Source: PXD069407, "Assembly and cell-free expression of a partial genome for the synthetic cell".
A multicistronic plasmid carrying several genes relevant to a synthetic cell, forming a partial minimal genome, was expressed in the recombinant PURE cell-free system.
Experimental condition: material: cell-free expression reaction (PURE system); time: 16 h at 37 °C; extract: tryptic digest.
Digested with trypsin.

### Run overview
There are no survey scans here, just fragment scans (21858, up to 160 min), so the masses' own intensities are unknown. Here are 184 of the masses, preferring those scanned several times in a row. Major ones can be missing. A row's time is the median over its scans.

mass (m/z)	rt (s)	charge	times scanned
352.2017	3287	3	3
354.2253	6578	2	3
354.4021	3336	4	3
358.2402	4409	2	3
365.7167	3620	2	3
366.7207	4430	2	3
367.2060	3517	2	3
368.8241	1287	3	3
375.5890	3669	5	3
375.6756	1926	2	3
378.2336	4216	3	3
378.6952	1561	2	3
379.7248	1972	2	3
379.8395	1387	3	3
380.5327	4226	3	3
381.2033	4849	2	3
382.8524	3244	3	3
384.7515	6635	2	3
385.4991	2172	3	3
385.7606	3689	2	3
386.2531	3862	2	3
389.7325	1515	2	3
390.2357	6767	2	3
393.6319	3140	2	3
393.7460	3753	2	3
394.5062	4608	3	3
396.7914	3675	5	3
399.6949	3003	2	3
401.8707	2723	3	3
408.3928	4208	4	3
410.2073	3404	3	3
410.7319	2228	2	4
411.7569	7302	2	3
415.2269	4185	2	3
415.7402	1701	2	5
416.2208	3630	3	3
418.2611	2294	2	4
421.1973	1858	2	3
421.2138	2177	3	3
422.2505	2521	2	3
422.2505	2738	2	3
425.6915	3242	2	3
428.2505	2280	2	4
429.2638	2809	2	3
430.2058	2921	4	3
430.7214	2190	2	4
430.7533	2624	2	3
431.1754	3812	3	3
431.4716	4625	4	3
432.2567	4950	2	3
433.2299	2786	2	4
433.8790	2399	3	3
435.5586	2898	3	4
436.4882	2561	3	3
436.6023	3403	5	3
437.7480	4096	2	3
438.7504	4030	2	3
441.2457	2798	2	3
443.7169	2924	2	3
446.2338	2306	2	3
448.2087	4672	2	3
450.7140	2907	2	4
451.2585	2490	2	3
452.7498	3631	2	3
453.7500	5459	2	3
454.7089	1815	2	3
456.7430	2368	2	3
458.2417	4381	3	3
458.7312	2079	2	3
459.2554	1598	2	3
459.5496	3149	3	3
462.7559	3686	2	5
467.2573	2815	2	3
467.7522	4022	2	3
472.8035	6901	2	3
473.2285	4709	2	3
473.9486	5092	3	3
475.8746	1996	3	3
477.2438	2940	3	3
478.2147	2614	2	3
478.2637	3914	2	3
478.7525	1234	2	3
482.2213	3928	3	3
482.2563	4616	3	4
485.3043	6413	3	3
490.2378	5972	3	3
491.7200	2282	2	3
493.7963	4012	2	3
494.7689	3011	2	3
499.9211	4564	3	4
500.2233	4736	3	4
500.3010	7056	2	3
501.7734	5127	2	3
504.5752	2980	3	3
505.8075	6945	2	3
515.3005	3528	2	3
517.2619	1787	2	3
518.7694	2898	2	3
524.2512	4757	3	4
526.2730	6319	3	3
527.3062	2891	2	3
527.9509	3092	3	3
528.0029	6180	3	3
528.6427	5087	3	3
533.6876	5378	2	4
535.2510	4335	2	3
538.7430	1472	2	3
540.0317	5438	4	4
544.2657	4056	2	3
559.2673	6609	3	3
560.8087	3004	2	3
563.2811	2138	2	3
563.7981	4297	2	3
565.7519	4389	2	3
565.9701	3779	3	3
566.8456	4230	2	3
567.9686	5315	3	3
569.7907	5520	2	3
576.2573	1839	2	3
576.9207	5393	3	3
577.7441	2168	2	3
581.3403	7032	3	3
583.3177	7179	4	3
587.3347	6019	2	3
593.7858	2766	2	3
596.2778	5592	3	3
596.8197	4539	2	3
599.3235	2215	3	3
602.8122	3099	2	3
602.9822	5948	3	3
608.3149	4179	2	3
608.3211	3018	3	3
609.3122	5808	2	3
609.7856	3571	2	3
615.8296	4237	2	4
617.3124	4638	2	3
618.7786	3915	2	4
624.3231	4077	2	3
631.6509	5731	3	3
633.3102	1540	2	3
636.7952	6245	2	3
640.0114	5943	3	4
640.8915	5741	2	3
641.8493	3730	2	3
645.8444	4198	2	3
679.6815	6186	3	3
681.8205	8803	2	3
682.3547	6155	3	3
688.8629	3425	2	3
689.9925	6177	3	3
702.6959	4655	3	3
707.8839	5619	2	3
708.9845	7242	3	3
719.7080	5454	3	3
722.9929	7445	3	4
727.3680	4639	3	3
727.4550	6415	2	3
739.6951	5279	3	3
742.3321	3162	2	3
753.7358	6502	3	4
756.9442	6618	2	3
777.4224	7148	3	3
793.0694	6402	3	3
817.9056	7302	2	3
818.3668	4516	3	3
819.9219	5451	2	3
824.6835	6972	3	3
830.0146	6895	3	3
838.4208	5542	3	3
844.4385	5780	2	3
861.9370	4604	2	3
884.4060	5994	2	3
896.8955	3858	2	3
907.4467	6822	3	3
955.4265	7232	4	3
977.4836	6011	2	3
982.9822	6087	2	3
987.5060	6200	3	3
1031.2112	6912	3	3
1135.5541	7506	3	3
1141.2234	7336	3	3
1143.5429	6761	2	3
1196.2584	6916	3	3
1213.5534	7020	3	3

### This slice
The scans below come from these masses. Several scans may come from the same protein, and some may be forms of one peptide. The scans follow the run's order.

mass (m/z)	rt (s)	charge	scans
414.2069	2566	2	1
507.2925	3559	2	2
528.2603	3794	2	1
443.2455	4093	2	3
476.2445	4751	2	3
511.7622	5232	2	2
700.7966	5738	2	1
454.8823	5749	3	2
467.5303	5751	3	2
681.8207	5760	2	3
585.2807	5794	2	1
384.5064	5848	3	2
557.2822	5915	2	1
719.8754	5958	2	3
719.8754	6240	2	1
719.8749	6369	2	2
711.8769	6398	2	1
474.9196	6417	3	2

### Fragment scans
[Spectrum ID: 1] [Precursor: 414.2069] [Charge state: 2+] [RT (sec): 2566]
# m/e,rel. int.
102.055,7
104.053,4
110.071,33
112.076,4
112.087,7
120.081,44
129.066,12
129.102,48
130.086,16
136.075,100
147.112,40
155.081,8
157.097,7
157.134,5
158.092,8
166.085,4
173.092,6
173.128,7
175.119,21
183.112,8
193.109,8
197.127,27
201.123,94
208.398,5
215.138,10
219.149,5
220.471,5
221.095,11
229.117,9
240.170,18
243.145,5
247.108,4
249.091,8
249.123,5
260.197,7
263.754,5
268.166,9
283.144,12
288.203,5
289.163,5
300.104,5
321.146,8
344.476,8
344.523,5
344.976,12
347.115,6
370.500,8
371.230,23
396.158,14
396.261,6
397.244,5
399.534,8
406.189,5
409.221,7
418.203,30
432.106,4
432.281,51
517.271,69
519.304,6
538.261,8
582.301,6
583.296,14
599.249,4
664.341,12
Marked peaks: 175.119 [y1], 289.163 [y3], 418.203 [y4], 517.271 [y5], 664.341 [y6], 158.092 [y1-NH3], 283.144 [a2], 102.055 [imm. E], 112.087 [imm. R-NH3], 120.081 [imm. F], 136.075 [imm. Y]
Candidate: YFVEGGR - confident, 99%
Source protein: Glycerol-3-phosphate acyltransferase (plsB, P0A7A7, Escherichia coli)

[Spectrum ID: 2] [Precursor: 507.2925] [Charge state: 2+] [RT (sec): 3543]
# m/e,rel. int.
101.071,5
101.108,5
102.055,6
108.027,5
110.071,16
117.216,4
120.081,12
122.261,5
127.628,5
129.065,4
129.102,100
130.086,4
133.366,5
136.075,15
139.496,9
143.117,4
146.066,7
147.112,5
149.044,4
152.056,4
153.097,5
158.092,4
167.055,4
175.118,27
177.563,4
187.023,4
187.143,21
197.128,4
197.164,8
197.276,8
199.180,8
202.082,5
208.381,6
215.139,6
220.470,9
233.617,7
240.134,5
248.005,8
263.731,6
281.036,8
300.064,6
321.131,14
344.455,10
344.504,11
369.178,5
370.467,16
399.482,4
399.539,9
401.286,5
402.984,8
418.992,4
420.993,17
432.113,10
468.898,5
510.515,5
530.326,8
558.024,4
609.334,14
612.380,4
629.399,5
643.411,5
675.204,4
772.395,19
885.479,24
Marked peaks: 175.118 [y1], 609.334 [y5], 772.395 [y6], 885.479 [y7], 158.092 [y1-NH3], 101.108 [a1], 120.081 [imm. F], 136.075 [imm. Y]
Candidate: KLYSTVFR - confident, 98%
Source protein: Glycerol-3-phosphate acyltransferase (plsB, P0A7A7, Escherichia coli)

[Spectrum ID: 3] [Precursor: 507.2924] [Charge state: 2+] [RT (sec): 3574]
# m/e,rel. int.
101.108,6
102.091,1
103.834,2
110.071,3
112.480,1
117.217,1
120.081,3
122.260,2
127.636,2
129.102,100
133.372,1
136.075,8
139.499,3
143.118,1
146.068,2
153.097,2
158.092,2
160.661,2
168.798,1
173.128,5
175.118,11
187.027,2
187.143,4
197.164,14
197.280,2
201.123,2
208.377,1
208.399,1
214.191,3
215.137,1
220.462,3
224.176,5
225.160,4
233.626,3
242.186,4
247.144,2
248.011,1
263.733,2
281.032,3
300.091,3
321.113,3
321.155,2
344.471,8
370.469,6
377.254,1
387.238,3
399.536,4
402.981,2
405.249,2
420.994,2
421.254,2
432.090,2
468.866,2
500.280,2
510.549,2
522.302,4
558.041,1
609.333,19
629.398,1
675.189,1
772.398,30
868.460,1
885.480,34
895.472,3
Same precursor as scan 2. Shared peaks include that scan's y1, y5, y6 and y7.
Marked peaks: 175.118 [y1], 421.254 [y3], 522.302 [y4], 609.333 [y5], 772.398 [y6], 885.480 [y7], 242.186 [b2], 405.249 [b3], 158.092 [y1-NH3], 868.460 [y7-NH3], 224.176 [b2-H2O], 225.160 [b2-NH3], 387.238 [b3-H2O], 101.108 [a1], 214.191 [a2], 377.254 [a3], 120.081 [imm. F], 136.075 [imm. Y]
Candidate: KLYSTVFR - confident, 99%
Source protein: Glycerol-3-phosphate acyltransferase (plsB, P0A7A7, Escherichia coli)

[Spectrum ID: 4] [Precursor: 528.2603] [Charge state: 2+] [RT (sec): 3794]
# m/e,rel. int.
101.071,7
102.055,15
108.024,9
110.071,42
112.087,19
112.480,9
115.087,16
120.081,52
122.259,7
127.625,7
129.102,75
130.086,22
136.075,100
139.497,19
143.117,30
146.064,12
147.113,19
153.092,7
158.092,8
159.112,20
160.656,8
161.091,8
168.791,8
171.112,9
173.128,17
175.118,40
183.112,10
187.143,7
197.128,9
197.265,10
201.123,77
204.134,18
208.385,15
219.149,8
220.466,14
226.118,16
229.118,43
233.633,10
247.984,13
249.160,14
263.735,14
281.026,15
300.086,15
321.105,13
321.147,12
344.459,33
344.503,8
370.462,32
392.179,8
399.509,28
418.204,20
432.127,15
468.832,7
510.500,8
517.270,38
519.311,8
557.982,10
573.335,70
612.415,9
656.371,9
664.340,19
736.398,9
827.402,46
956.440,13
Relative to scan 1, the neutral mass is about 228.11 Da heavier. The peaks in common include that scan's y1, y4, y5 and y6.
Marked peaks: 175.118 [y1], 418.204 [y4], 517.270 [y5], 664.340 [y6], 827.402 [y7], 956.440 [y8], 229.118 [b2], 392.179 [b3], 158.092 [y1-NH3], 201.123 [a2], 102.055 [imm. E], 112.087 [imm. R-NH3], 120.081 [imm. F], 136.075 [imm. Y]
Candidate: VEYFVEGGR - confident, 99%
Source protein: Glycerol-3-phosphate acyltransferase (plsB, P0A7A7, Escherichia coli)

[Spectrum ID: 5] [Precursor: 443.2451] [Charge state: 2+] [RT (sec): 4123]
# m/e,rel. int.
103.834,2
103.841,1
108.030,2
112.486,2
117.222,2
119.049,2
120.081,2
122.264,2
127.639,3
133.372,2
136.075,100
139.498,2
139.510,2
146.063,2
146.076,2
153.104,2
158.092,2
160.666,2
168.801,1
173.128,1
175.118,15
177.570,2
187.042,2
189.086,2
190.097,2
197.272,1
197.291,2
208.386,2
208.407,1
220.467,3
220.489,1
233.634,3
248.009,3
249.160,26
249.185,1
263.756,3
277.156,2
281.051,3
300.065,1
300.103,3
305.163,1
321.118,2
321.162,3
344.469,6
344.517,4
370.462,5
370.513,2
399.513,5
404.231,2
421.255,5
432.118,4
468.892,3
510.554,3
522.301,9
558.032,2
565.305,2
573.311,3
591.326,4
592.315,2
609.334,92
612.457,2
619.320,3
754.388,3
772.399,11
Against scan 3, the neutral mass is about 128.09 Da lighter. Shared peaks include that scan's y1, y3, y4, y5 and y6. Shifted by that mass: that scan's b3 to 277.156 (b2 here).
Marked peaks: 175.118 [y1], 421.255 [y3], 522.301 [y4], 609.334 [y5], 772.399 [y6], 277.156 [b2], 158.092 [y1-NH3], 305.163 [y2-NH3], 404.231 [y3-NH3], 591.326 [y5-H2O], 592.315 [y5-NH3], 754.388 [y6-H2O], 249.160 [a2], 189.086 [internal ST], 120.081 [imm. F], 136.075 [imm. Y]
Candidate: LYSTVFR - confident, 99%
Source protein: Glycerol-3-phosphate acyltransferase (plsB, P0A7A7, Escherichia coli)

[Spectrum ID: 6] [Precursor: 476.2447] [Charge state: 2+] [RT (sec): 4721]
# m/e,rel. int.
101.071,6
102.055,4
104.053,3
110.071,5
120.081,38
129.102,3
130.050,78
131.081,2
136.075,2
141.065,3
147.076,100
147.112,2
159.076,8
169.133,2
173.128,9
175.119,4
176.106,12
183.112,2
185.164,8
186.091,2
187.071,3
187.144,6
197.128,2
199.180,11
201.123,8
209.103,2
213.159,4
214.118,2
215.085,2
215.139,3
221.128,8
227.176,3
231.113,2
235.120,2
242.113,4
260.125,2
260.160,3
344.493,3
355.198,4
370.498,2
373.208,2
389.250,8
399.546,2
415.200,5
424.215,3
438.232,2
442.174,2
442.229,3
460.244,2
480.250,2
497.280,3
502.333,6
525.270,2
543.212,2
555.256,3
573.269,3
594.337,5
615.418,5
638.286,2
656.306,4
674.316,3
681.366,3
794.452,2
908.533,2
Marked peaks: 147.076 [y1], 260.160 [y2], 159.076 [b2], 260.125 [b3], 373.208 [b4], 460.244 [b5], 130.050 [y1-NH3], 141.065 [b2-H2O], 242.113 [b3-H2O], 355.198 [b4-H2O], 442.229 [b5-H2O], 573.269 [b6-H2O], 674.316 [b7-H2O], 131.081 [a2], 173.128 [internal LS-CO], 183.112 [internal LS-H2O], 187.144 [internal TL-CO], 197.128 [internal TL-H2O], 201.123 [internal LS], 215.139 [internal TL], 101.071 [imm. Q], 104.053 [imm. M]
Candidate: TGTLSMTIQ - confident, 99%
Source protein: Glycerol-3-phosphate acyltransferase (plsB, P0A7A7, Escherichia coli)

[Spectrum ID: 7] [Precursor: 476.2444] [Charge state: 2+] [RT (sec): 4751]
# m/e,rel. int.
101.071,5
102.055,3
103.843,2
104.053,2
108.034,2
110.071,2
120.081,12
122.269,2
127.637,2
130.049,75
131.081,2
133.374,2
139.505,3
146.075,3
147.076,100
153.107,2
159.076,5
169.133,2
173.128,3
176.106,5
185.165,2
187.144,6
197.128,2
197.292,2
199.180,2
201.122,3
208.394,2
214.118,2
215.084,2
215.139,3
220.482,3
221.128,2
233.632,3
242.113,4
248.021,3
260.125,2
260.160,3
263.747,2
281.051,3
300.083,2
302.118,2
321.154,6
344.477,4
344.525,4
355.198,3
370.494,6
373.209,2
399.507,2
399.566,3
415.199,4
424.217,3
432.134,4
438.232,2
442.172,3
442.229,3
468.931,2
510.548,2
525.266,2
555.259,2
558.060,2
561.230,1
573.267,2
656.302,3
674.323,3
The same precursor as scan 6. The peaks in common include that scan's b2, b3, b4, y1 and y2.
Marked peaks: 147.076 [y1], 260.160 [y2], 159.076 [b2], 260.125 [b3], 373.209 [b4], 130.049 [y1-NH3], 242.113 [b3-H2O], 355.198 [b4-H2O], 442.229 [b5-H2O], 573.267 [b6-H2O], 674.323 [b7-H2O], 131.081 [a2], 173.128 [internal LS-CO], 187.144 [internal TL-CO], 197.128 [internal TL-H2O], 201.122 [internal LS], 215.139 [internal TL], 101.071 [imm. Q], 104.053 [imm. M]
Candidate: TGTLSMTIQ - confident, 98%
Source protein: Glycerol-3-phosphate acyltransferase (plsB, P0A7A7, Escherichia coli)

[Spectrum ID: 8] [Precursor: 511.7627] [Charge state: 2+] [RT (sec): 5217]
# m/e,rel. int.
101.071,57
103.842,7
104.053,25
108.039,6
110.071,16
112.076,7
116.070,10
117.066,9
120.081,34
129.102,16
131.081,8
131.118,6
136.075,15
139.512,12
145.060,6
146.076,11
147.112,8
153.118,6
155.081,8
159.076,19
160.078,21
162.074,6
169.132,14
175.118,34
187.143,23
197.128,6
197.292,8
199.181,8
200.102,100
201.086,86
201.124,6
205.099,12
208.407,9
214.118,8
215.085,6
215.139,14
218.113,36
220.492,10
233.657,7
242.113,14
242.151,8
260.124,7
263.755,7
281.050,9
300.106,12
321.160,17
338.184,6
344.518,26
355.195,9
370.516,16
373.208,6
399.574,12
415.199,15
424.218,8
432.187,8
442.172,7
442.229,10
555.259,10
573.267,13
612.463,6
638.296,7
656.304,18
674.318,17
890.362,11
Compared with scan 6, the neutral mass is about 71.04 Da heavier. The peaks in common include scan 6's b2, b3 and b4. Shifted by that mass: that scan's y1 to 218.113 (y2 here).
Marked peaks: 218.113 [y2], 159.076 [b2], 260.124 [b3], 373.208 [b4], 200.102 [y2-H2O], 201.086 [y2-NH3], 242.113 [b3-H2O], 355.195 [b4-H2O], 442.229 [b5-H2O], 573.267 [b6-H2O], 674.318 [b7-H2O], 131.081 [a2], 101.071 [imm. Q], 104.053 [imm. M]
Candidate: TGTLSMTIQA - likely, 80%
Source protein: Glycerol-3-phosphate acyltransferase (plsB, P0A7A7, Escherichia coli), if the peptide is right

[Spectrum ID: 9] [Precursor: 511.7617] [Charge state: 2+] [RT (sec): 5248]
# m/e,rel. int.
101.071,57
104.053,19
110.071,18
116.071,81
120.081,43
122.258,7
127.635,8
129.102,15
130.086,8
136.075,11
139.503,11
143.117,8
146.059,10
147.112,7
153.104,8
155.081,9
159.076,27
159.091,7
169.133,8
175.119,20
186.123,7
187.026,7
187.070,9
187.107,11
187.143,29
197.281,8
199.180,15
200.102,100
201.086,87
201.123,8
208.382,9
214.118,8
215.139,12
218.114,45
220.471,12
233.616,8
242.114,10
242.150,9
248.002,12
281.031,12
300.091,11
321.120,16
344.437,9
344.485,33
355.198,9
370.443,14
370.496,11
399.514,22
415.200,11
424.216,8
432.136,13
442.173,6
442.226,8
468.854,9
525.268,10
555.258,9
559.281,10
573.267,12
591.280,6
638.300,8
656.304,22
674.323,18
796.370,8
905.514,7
Marked peaks: 218.114 [y2], 159.076 [b2], 591.280 [b6], 200.102 [y2-H2O], 201.086 [y2-NH3], 242.114 [b3-H2O], 355.198 [b4-H2O], 442.226 [b5-H2O], 573.267 [b6-H2O], 674.323 [b7-H2O], 101.071 [imm. Q], 104.053 [imm. M]
Candidate: TGTLSMTIQA - likely, 75%
Source protein: Glycerol-3-phosphate acyltransferase (plsB, P0A7A7, Escherichia coli), if the peptide is right

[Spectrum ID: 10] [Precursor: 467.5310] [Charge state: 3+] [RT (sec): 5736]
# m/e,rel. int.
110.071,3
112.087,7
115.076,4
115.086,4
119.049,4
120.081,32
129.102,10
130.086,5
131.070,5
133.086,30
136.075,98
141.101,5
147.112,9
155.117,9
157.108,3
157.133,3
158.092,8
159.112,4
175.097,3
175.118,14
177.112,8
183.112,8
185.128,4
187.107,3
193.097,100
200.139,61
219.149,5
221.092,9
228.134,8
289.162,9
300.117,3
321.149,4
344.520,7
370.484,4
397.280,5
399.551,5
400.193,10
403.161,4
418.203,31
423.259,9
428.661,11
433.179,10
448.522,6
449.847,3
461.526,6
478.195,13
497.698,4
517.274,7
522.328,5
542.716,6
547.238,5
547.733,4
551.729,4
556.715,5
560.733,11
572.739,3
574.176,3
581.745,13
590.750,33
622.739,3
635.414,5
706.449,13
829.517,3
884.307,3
Relative to scan 4, this peptide measures about 345.07 Da heavier. Recurring here: scan 4's y1, y4 and y5. Moved by the same mass: scan 4's b2 to 574.176 (b5 here).
Marked peaks: 175.118 [y1], 289.162 [y3], 418.203 [y4], 517.274 [y5], 497.698 [y8++], 547.238 [y9++], 590.750 [y10++], 448.522 [y11+++], 221.092 [b2], 574.176 [b5], 884.307 [b7], 157.108 [y1-H2O], 158.092 [y1-NH3], 400.193 [y4-H2O], 581.745 [y10-H2O++], 193.097 [a2], 461.526 [parent-H2O+++], 159.112 [internal SV-CO], 187.107 [internal SV], 112.087 [imm. R-NH3], 120.081 [imm. F], 136.075 [imm. Y]
Candidate: GYSVEYFVEGGR + a calcium ion in place of two protons (+37.947 Da) (site open) - probable, 90%
Source protein: Glycerol-3-phosphate acyltransferase (plsB, P0A7A7, Escherichia coli)

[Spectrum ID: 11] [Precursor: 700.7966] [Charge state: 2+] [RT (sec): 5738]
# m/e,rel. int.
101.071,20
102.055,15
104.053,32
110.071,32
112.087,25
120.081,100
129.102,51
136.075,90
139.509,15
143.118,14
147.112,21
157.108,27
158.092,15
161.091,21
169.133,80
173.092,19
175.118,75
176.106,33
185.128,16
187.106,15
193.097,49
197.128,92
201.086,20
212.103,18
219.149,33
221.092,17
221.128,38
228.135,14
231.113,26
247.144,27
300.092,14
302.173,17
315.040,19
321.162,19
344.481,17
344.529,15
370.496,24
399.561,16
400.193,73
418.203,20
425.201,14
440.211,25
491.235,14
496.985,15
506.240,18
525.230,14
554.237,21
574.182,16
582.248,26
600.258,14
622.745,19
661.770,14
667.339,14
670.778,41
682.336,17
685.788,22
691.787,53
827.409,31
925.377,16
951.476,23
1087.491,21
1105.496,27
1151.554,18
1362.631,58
Marked peaks: nothing assigned
Candidate: no peptide assigned

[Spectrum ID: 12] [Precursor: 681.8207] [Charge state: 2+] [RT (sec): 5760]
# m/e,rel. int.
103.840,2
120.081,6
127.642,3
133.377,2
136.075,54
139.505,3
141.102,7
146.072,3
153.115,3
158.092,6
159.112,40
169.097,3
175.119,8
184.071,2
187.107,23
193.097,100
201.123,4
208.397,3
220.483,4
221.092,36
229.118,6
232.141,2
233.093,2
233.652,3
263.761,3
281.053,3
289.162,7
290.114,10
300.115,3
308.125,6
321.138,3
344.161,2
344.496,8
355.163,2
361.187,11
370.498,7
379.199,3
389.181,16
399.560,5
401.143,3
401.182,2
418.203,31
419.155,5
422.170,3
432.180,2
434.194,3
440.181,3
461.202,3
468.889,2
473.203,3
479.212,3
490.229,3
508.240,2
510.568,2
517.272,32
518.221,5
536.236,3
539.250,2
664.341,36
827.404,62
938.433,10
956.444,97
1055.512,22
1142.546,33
Relative to scan 10, the neutral mass is about 37.94 Da lighter. The peaks in common include that scan's b2, y1, y3, y4 and y5. Shifted by that mass: scan 10's b5 to 536.236.
Marked peaks: 175.119 [y1], 232.141 [y2], 289.162 [y3], 418.203 [y4], 517.272 [y5], 664.341 [y6], 827.404 [y7], 956.444 [y8], 1055.512 [y9], 1142.546 [y10], 221.092 [b2], 308.125 [b3], 536.236 [b5], 158.092 [y1-NH3], 401.182 [y4-NH3], 938.433 [y8-H2O], 290.114 [b3-H2O], 389.181 [b4-H2O], 518.221 [b5-H2O], 193.097 [a2], 508.240 [a5], 159.112 [internal SV-CO], 169.097 [internal SV-H2O], 187.107 [internal SV], 201.123 [internal VE-CO], 229.118 [internal VE], 422.170 [internal EYF-H2O], 440.181 [internal EYF], 479.212 [internal YSVE], 539.250 [internal VEYF], 120.081 [imm. F], 136.075 [imm. Y]
Candidate: GYSVEYFVEGGR - confident, 99%
Source protein: Glycerol-3-phosphate acyltransferase (plsB, P0A7A7, Escherichia coli)

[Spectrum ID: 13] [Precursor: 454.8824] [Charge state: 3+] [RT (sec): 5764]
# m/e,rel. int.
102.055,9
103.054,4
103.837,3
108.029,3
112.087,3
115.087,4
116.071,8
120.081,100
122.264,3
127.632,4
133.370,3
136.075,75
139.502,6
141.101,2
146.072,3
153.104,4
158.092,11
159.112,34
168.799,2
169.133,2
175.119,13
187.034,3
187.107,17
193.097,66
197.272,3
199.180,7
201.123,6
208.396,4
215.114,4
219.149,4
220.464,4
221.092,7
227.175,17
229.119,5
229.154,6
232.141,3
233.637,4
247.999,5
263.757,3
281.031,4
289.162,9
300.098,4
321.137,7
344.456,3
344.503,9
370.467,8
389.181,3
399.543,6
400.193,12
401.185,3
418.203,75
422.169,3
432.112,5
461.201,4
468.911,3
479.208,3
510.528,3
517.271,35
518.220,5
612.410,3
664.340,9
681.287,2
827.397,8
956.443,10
Same neutral mass as scan 12, in a different charge state and at about the same time. Shared peaks include that scan's y1, y2, y3, y4, y5, y6, y7 and y8.
Marked peaks: 175.119 [y1], 232.141 [y2], 289.162 [y3], 418.203 [y4], 517.271 [y5], 664.340 [y6], 827.397 [y7], 956.443 [y8], 221.092 [b2], 158.092 [y1-NH3], 215.114 [y2-NH3], 400.193 [y4-H2O], 389.181 [b4-H2O], 518.220 [b5-H2O], 681.287 [b6-H2O], 193.097 [a2], 159.112 [internal SV-CO], 187.107 [internal SV], 201.123 [internal VE-CO], 229.119 [internal VE], 102.055 [imm. E], 112.087 [imm. R-NH3], 120.081 [imm. F], 136.075 [imm. Y]
Candidate: GYSVEYFVEGGR - confident, 99%
Source protein: Glycerol-3-phosphate acyltransferase (plsB, P0A7A7, Escherichia coli)

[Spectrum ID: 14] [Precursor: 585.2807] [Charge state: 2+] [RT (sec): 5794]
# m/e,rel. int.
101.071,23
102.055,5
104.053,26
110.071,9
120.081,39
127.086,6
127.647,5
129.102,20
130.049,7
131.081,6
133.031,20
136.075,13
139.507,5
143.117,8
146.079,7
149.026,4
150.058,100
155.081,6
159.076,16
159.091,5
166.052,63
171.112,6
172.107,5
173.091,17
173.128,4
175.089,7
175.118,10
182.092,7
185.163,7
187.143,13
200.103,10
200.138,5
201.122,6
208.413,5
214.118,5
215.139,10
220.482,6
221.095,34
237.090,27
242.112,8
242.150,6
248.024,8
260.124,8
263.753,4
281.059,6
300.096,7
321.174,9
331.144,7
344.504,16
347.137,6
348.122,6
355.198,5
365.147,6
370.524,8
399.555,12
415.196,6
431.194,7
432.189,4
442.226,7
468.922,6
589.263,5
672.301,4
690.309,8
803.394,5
Marked peaks: 150.058 [y1], 221.095 [y2], 159.076 [b2], 260.124 [b3], 331.144 [y3-H2O], 242.112 [b3-H2O], 355.198 [b4-H2O], 442.226 [b5-H2O], 589.263 [b6-H2O], 690.309 [b7-H2O], 803.394 [b8-H2O], 131.081 [a2], 101.071 [imm. Q], 104.053 [imm. M]
Candidate: TGTLSM[+15.9949]TIQAM - possible, 60%; TGTLSMTIQAM[+15.9949] - unlikely, 10%
Source protein: Glycerol-3-phosphate acyltransferase (plsB, P0A7A7, Escherichia coli), if the peptide is right

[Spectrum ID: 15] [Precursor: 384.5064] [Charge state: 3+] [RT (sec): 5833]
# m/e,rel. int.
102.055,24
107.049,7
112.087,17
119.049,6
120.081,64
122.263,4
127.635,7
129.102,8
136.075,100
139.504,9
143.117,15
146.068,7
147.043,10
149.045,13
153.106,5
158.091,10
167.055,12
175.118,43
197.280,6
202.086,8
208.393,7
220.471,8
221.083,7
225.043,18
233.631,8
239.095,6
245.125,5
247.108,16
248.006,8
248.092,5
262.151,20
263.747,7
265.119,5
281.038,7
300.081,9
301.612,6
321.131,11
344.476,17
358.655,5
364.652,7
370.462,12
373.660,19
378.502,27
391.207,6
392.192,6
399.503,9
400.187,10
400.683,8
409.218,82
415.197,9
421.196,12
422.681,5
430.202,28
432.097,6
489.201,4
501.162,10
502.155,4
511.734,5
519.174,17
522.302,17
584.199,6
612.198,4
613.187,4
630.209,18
Marked peaks: 175.118 [y1], 262.151 [y2], 409.218 [y3], 522.302 [y4], 373.660 [y6++], 430.202 [y7++], 511.734 [y8++], 630.209 [b5], 158.091 [y1-NH3], 245.125 [y2-NH3], 391.207 [y3-H2O], 392.192 [y3-NH3], 364.652 [y6-H2O++], 421.196 [y7-H2O++], 612.198 [b5-H2O], 102.055 [a1], 265.119 [a2], 378.502 [parent-H2O+++], 501.162 [internal YLGE[+37.9469]], 112.087 [imm. R-NH3], 120.081 [imm. F], 136.075 [imm. Y]
Candidate: EYLGELFSR + a calcium ion in place of two protons (+37.947 Da) (site open) - probable, 90%
Source protein: Glycerol-3-phosphate acyltransferase (plsB, P0A7A7, Escherichia coli)

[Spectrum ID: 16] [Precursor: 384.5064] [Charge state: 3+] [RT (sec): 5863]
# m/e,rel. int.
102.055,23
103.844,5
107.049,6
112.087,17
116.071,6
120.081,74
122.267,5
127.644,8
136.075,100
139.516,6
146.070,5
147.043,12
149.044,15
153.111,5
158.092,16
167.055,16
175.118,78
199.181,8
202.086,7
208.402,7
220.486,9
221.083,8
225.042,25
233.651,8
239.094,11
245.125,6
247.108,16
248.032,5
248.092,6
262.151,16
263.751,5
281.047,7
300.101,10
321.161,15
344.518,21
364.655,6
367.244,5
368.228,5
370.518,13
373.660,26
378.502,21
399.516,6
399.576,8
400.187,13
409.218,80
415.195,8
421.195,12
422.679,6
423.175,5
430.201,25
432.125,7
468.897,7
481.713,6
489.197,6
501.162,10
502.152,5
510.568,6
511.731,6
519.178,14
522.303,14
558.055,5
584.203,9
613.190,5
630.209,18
Same precursor as scan 15. Shared peaks include scan 15's b5, y1, y2, y3, y4, y6++, y7++ and y8++.
Marked peaks: 175.118 [y1], 262.151 [y2], 409.218 [y3], 522.303 [y4], 373.660 [y6++], 430.201 [y7++], 511.731 [y8++], 630.209 [b5], 158.092 [y1-NH3], 245.125 [y2-NH3], 364.655 [y6-H2O++], 421.195 [y7-H2O++], 102.055 [a1], 378.502 [parent-H2O+++], 501.162 [internal YLGE[+37.9469]], 112.087 [imm. R-NH3], 120.081 [imm. F], 136.075 [imm. Y]
Candidate: EYLGELFSR, carrying a calcium ion in place of two protons (+37.947 Da) at an undetermined site - probable, 90%
Source protein: Glycerol-3-phosphate acyltransferase (plsB, P0A7A7, Escherichia coli)

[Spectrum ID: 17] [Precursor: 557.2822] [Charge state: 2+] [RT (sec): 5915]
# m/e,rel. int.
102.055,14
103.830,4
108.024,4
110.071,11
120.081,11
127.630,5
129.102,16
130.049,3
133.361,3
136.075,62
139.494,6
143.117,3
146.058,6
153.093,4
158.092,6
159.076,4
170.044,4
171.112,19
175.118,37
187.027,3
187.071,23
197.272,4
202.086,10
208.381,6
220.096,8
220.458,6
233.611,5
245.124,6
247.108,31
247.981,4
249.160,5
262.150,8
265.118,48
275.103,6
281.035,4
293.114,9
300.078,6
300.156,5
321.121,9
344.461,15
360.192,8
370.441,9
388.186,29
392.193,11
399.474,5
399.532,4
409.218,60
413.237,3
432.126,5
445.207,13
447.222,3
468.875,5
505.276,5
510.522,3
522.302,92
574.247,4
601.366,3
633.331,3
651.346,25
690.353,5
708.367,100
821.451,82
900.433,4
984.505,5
Against scan 15, the neutral mass is about 37.95 Da lighter. Recurring here: that scan's y1, y2, y3 and y4.
Marked peaks: 175.118 [y1], 262.150 [y2], 409.218 [y3], 522.302 [y4], 651.346 [y5], 708.367 [y6], 821.451 [y7], 984.505 [y8], 293.114 [b2], 158.092 [y1-NH3], 245.124 [y2-NH3], 392.193 [y3-NH3], 505.276 [y4-NH3], 633.331 [y5-H2O], 690.353 [y6-H2O], 275.103 [b2-H2O], 388.186 [b3-H2O], 445.207 [b4-H2O], 574.247 [b5-H2O], 102.055 [a1], 265.118 [a2], 143.117 [internal LG-CO], 159.076 [internal GE-CO], 171.112 [internal LG], 187.071 [internal GE], 300.156 [internal LGE], 413.237 [internal LGEL], 447.222 [internal GELF], 120.081 [imm. F], 136.075 [imm. Y]
Candidate: EYLGELFSR - confident, 99%
Source protein: Glycerol-3-phosphate acyltransferase (plsB, P0A7A7, Escherichia coli)

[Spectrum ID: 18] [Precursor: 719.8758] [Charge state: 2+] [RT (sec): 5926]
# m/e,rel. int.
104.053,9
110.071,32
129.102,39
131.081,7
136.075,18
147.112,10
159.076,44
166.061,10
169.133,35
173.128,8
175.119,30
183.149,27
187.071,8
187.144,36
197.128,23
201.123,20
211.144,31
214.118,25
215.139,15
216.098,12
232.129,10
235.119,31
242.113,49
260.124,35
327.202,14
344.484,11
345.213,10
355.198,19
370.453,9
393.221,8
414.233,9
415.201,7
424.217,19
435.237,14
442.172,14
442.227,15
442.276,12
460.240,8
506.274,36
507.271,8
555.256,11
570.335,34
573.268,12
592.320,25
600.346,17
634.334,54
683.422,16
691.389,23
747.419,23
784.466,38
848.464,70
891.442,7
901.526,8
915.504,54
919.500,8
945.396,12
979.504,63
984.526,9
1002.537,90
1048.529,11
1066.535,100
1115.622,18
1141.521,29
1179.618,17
Relative to scan 6, this peptide measures about 487.26 Da heavier. The peaks in common include that scan's b2, b3 and b5. Moved by the same mass: that scan's y1 to 634.334 (y5 here), y2 to 747.419 (y6 here).
Marked peaks: 175.119 [y1], 435.237 [y3], 506.274 [y4], 634.334 [y5], 747.419 [y6], 848.464 [y7], 979.504 [y8], 1066.535 [y9], 1179.618 [y10], 159.076 [b2], 260.124 [b3], 460.240 [b5], 442.276 [y4-CH4SO], 570.335 [y5-CH4SO], 683.422 [y6-CH4SO], 784.466 [y7-CH4SO], 915.504 [y8-CH4SO], 1002.537 [y9-CH4SO], 1048.529 [y9-H2O], 1115.622 [y10-CH4SO], 242.113 [b3-H2O], 355.198 [b4-H2O], 442.227 [b5-H2O], 573.268 [b6-H2O], 131.081 [a2], 232.129 [a3], 173.128 [internal LS-CO], 187.144 [internal TL-CO], 197.128 [internal TL-H2O], 201.123 [internal LS], 215.139 [internal TL], 414.233 [internal TIQA], 104.053 [imm. M]
Candidate: TGTLSMTIQAM[+15.9949]LR - confident, 99%
Source protein: Glycerol-3-phosphate acyltransferase (plsB, P0A7A7, Escherichia coli)

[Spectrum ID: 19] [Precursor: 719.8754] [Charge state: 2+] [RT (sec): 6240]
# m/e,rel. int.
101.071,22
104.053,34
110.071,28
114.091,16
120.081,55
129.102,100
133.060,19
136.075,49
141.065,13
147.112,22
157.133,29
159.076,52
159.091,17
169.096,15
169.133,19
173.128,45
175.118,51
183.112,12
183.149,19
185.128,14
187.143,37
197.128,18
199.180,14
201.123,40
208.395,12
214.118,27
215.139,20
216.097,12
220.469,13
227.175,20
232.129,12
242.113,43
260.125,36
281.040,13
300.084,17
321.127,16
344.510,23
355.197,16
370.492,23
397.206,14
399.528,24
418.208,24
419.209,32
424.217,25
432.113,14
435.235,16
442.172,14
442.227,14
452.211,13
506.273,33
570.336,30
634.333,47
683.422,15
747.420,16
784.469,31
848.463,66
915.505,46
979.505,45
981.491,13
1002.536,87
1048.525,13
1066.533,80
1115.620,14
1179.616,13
Same precursor as scan 18, but 5 min later. The peaks in common include that scan's y3, y4, y5, y6, y7, y8, y9 and y10.
Marked peaks: 175.118 [y1], 435.235 [y3], 506.273 [y4], 634.333 [y5], 747.420 [y6], 848.463 [y7], 979.505 [y8], 1066.533 [y9], 1179.616 [y10], 159.076 [b2], 260.125 [b3], 418.208 [y3-NH3], 570.336 [y5-CH4SO], 683.422 [y6-CH4SO], 784.469 [y7-CH4SO], 915.505 [y8-CH4SO], 1002.536 [y9-CH4SO], 1048.525 [y9-H2O], 1115.620 [y10-CH4SO], 141.065 [b2-H2O], 242.113 [b3-H2O], 355.197 [b4-H2O], 442.227 [b5-H2O], 232.129 [a3], 101.071 [imm. Q], 104.053 [imm. M]
Candidate: TGTLSMTIQAM[+15.9949]LR - confident, 99%
Source protein: Glycerol-3-phosphate acyltransferase (plsB, P0A7A7, Escherichia coli)

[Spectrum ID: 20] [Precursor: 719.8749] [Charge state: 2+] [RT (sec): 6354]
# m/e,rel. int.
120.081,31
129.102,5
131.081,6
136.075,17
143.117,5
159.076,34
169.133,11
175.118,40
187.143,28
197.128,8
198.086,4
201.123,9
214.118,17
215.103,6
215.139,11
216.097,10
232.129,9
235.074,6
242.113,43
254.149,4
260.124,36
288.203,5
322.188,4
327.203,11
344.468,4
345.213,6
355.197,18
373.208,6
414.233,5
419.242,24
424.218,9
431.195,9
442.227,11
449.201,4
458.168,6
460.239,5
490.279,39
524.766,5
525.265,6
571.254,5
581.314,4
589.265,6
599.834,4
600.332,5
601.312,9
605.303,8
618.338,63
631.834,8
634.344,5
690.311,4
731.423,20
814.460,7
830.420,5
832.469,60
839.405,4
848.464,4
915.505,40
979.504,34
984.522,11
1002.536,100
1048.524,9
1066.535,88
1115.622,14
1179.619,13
The same precursor as scan 19, but 2 min later. A modification may sit on another residue here, which would move the fragments between the two sites. The peaks in common include that scan's b2, b3, y1, y8, y9 and y10.
Marked peaks: 175.118 [y1], 288.203 [y2], 419.242 [y3], 490.279 [y4], 618.338 [y5], 731.423 [y6], 832.469 [y7], 979.504 [y8], 1066.535 [y9], 1179.619 [y10], 159.076 [b2], 260.124 [b3], 373.208 [b4], 460.239 [b5], 601.312 [y5-NH3], 814.460 [y7-H2O], 915.505 [y8-CH4SO], 1002.536 [y9-CH4SO], 1048.524 [y9-H2O], 524.766 [y9-H2O++], 1115.622 [y10-CH4SO], 581.314 [y10-H2O++], 631.834 [y11-H2O++], 242.113 [b3-H2O], 355.197 [b4-H2O], 442.227 [b5-H2O], 589.265 [b6-H2O], 690.311 [b7-H2O], 131.081 [a2], 232.129 [a3], 345.213 [a4], 187.143 [internal TL-CO], 197.128 [internal TL-H2O], 201.123 [internal LS], 215.139 [internal TL], 235.074 [internal SM[+15.9949]], 414.233 [internal TIQA]
Candidate: TGTLSM[+15.9949]TIQAMLR - confident, 99%
Source protein: Glycerol-3-phosphate acyltransferase (plsB, P0A7A7, Escherichia coli)

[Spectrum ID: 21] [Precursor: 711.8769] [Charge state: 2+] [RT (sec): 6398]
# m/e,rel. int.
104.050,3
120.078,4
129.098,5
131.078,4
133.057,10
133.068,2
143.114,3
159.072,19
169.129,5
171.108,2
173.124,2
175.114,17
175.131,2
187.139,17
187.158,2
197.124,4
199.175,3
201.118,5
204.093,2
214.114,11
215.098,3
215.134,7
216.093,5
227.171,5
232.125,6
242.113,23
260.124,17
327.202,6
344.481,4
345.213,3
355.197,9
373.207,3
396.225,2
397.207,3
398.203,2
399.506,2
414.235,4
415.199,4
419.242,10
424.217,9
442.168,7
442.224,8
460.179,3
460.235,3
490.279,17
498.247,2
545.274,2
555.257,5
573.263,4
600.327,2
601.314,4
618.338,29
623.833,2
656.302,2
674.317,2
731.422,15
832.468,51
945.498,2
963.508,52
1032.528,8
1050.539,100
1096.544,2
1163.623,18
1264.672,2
Relative to scan 20, this peptide measures about 16.00 Da lighter. Recurring here: scan 20's b3, b4, b5, y3, y4, y5, y6 and y7. Shifted by that mass: scan 20's y8 to 963.508, y9 to 1050.539, y10 to 1163.623.
Marked peaks: 419.242 [y3], 490.279 [y4], 618.338 [y5], 731.422 [y6], 832.468 [y7], 963.508 [y8], 1050.539 [y9], 1163.623 [y10], 1264.672 [y11], 260.124 [b3], 373.207 [b4], 460.235 [b5], 601.314 [y5-NH3], 945.498 [y8-H2O], 1032.528 [y9-H2O], 623.833 [y11-H2O++], 242.113 [b3-H2O], 355.197 [b4-H2O], 442.224 [b5-H2O], 573.263 [b6-H2O], 674.317 [b7-H2O], 345.213 [a4], 414.235 [internal TIQA]
Candidate: TGTLSMTIQAMLR - confident, 99%
Source protein: Glycerol-3-phosphate acyltransferase (plsB, P0A7A7, Escherichia coli)

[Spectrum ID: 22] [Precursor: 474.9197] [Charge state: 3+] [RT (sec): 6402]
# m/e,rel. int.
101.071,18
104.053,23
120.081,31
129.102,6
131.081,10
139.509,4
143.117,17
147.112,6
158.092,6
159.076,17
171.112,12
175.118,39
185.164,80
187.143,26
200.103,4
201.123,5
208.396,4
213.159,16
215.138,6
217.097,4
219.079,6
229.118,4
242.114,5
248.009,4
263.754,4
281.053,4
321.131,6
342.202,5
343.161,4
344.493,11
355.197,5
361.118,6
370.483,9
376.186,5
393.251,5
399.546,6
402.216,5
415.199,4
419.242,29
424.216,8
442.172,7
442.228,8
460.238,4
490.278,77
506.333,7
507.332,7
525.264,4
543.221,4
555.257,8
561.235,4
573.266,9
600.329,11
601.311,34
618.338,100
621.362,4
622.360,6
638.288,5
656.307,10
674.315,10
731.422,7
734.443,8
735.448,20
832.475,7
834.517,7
The same neutral mass as scan 21, in a different charge state and at about the same time. Shared peaks include scan 21's b5, y3, y4, y5, y6 and y7.
Marked peaks: 175.118 [y1], 419.242 [y3], 490.278 [y4], 618.338 [y5], 731.422 [y6], 832.475 [y7], 159.076 [b2], 460.238 [b5], 158.092 [y1-NH3], 402.216 [y3-NH3], 601.311 [y5-NH3], 242.114 [b3-H2O], 355.197 [b4-H2O], 442.228 [b5-H2O], 573.266 [b6-H2O], 674.315 [b7-H2O], 131.081 [a2], 187.143 [internal TL-CO], 200.103 [internal QA], 201.123 [internal LS], 215.138 [internal TL], 219.079 [internal SM], 101.071 [imm. Q], 104.053 [imm. M]
Candidate: TGTLSMTIQAMLR - confident, 99%
Source protein: Glycerol-3-phosphate acyltransferase (plsB, P0A7A7, Escherichia coli)
Probably co-isolated: LVIDLFVK (2+, m/z 473.80): 147.112 [y1], 213.159 [b2], 393.251 [y3], 506.333 [y4], 621.362 [y5], 734.443 [y6]

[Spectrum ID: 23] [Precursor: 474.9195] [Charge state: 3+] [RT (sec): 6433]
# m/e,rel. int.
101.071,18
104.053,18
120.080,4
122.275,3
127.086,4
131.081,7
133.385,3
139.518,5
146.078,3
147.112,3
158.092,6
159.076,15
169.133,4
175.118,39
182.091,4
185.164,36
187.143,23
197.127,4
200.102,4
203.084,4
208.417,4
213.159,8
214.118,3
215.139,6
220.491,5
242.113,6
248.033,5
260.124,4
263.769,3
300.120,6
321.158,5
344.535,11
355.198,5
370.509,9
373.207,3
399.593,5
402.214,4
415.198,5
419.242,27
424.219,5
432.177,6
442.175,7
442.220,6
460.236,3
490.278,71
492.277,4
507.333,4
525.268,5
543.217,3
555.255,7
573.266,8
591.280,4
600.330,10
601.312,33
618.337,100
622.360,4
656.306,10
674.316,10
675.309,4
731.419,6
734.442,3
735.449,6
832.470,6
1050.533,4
Same precursor as scan 22. Recurring here: that scan's b2, b5, y1, y3, y4, y5, y6 and y7.
Marked peaks: 175.118 [y1], 419.242 [y3], 490.278 [y4], 618.337 [y5], 731.419 [y6], 832.470 [y7], 1050.533 [y9], 159.076 [b2], 260.124 [b3], 373.207 [b4], 460.236 [b5], 591.280 [b6], 158.092 [y1-NH3], 402.214 [y3-NH3], 601.312 [y5-NH3], 242.113 [b3-H2O], 355.198 [b4-H2O], 573.266 [b6-H2O], 674.316 [b7-H2O], 131.081 [a2], 187.143 [internal TL-CO], 197.127 [internal TL-H2O], 200.102 [internal QA], 203.084 [internal AM], 215.139 [internal TL], 101.071 [imm. Q], 104.053 [imm. M]
Candidate: TGTLSMTIQAMLR - confident, 99%
Source protein: Glycerol-3-phosphate acyltransferase (plsB, P0A7A7, Escherichia coli)

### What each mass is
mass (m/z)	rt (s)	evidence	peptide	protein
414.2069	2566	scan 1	YFVEGGR	plsB
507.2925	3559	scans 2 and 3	KLYSTVFR	plsB
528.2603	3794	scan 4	VEYFVEGGR	plsB
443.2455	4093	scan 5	LYSTVFR	plsB
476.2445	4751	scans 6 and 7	TGTLSMTIQ	plsB
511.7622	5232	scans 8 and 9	TGTLSMTIQA (uncertain)	plsB, if the peptide is right
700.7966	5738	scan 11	no label	-
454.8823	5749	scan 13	GYSVEYFVEGGR	plsB
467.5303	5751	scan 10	GYSVEYFVEGGR with a calcium ion in place of two protons (+37.947 Da); the site is not settled	plsB
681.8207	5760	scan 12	GYSVEYFVEGGR	plsB
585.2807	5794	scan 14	TGTLSM[+15.9949]TIQAM (uncertain)	plsB, if the peptide is right
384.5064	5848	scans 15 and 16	EYLGELFSR, carrying a calcium ion in place of two protons (+37.947 Da) at an undetermined site	plsB
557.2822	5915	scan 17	EYLGELFSR	plsB
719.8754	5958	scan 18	TGTLSMTIQAM[+15.9949]LR	plsB
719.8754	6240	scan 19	TGTLSMTIQAM[+15.9949]LR	plsB
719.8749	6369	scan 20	TGTLSM[+15.9949]TIQAMLR	plsB
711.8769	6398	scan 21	TGTLSMTIQAMLR	plsB
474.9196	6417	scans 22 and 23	TGTLSMTIQAMLR	plsB

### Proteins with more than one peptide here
- Scans 1, 2, 3, 4, 5, 6, 7, 10, 12, 13, 15, 16, 17, 18, 19, 20, 21, 22 and 23: 8 peptides of Glycerol-3-phosphate acyltransferase (plsB, P0A7A7, Escherichia coli). These scans cover residues 360-388 and 399-411 of its 807 residues. Scans 8, 9 and 14 may belong here too.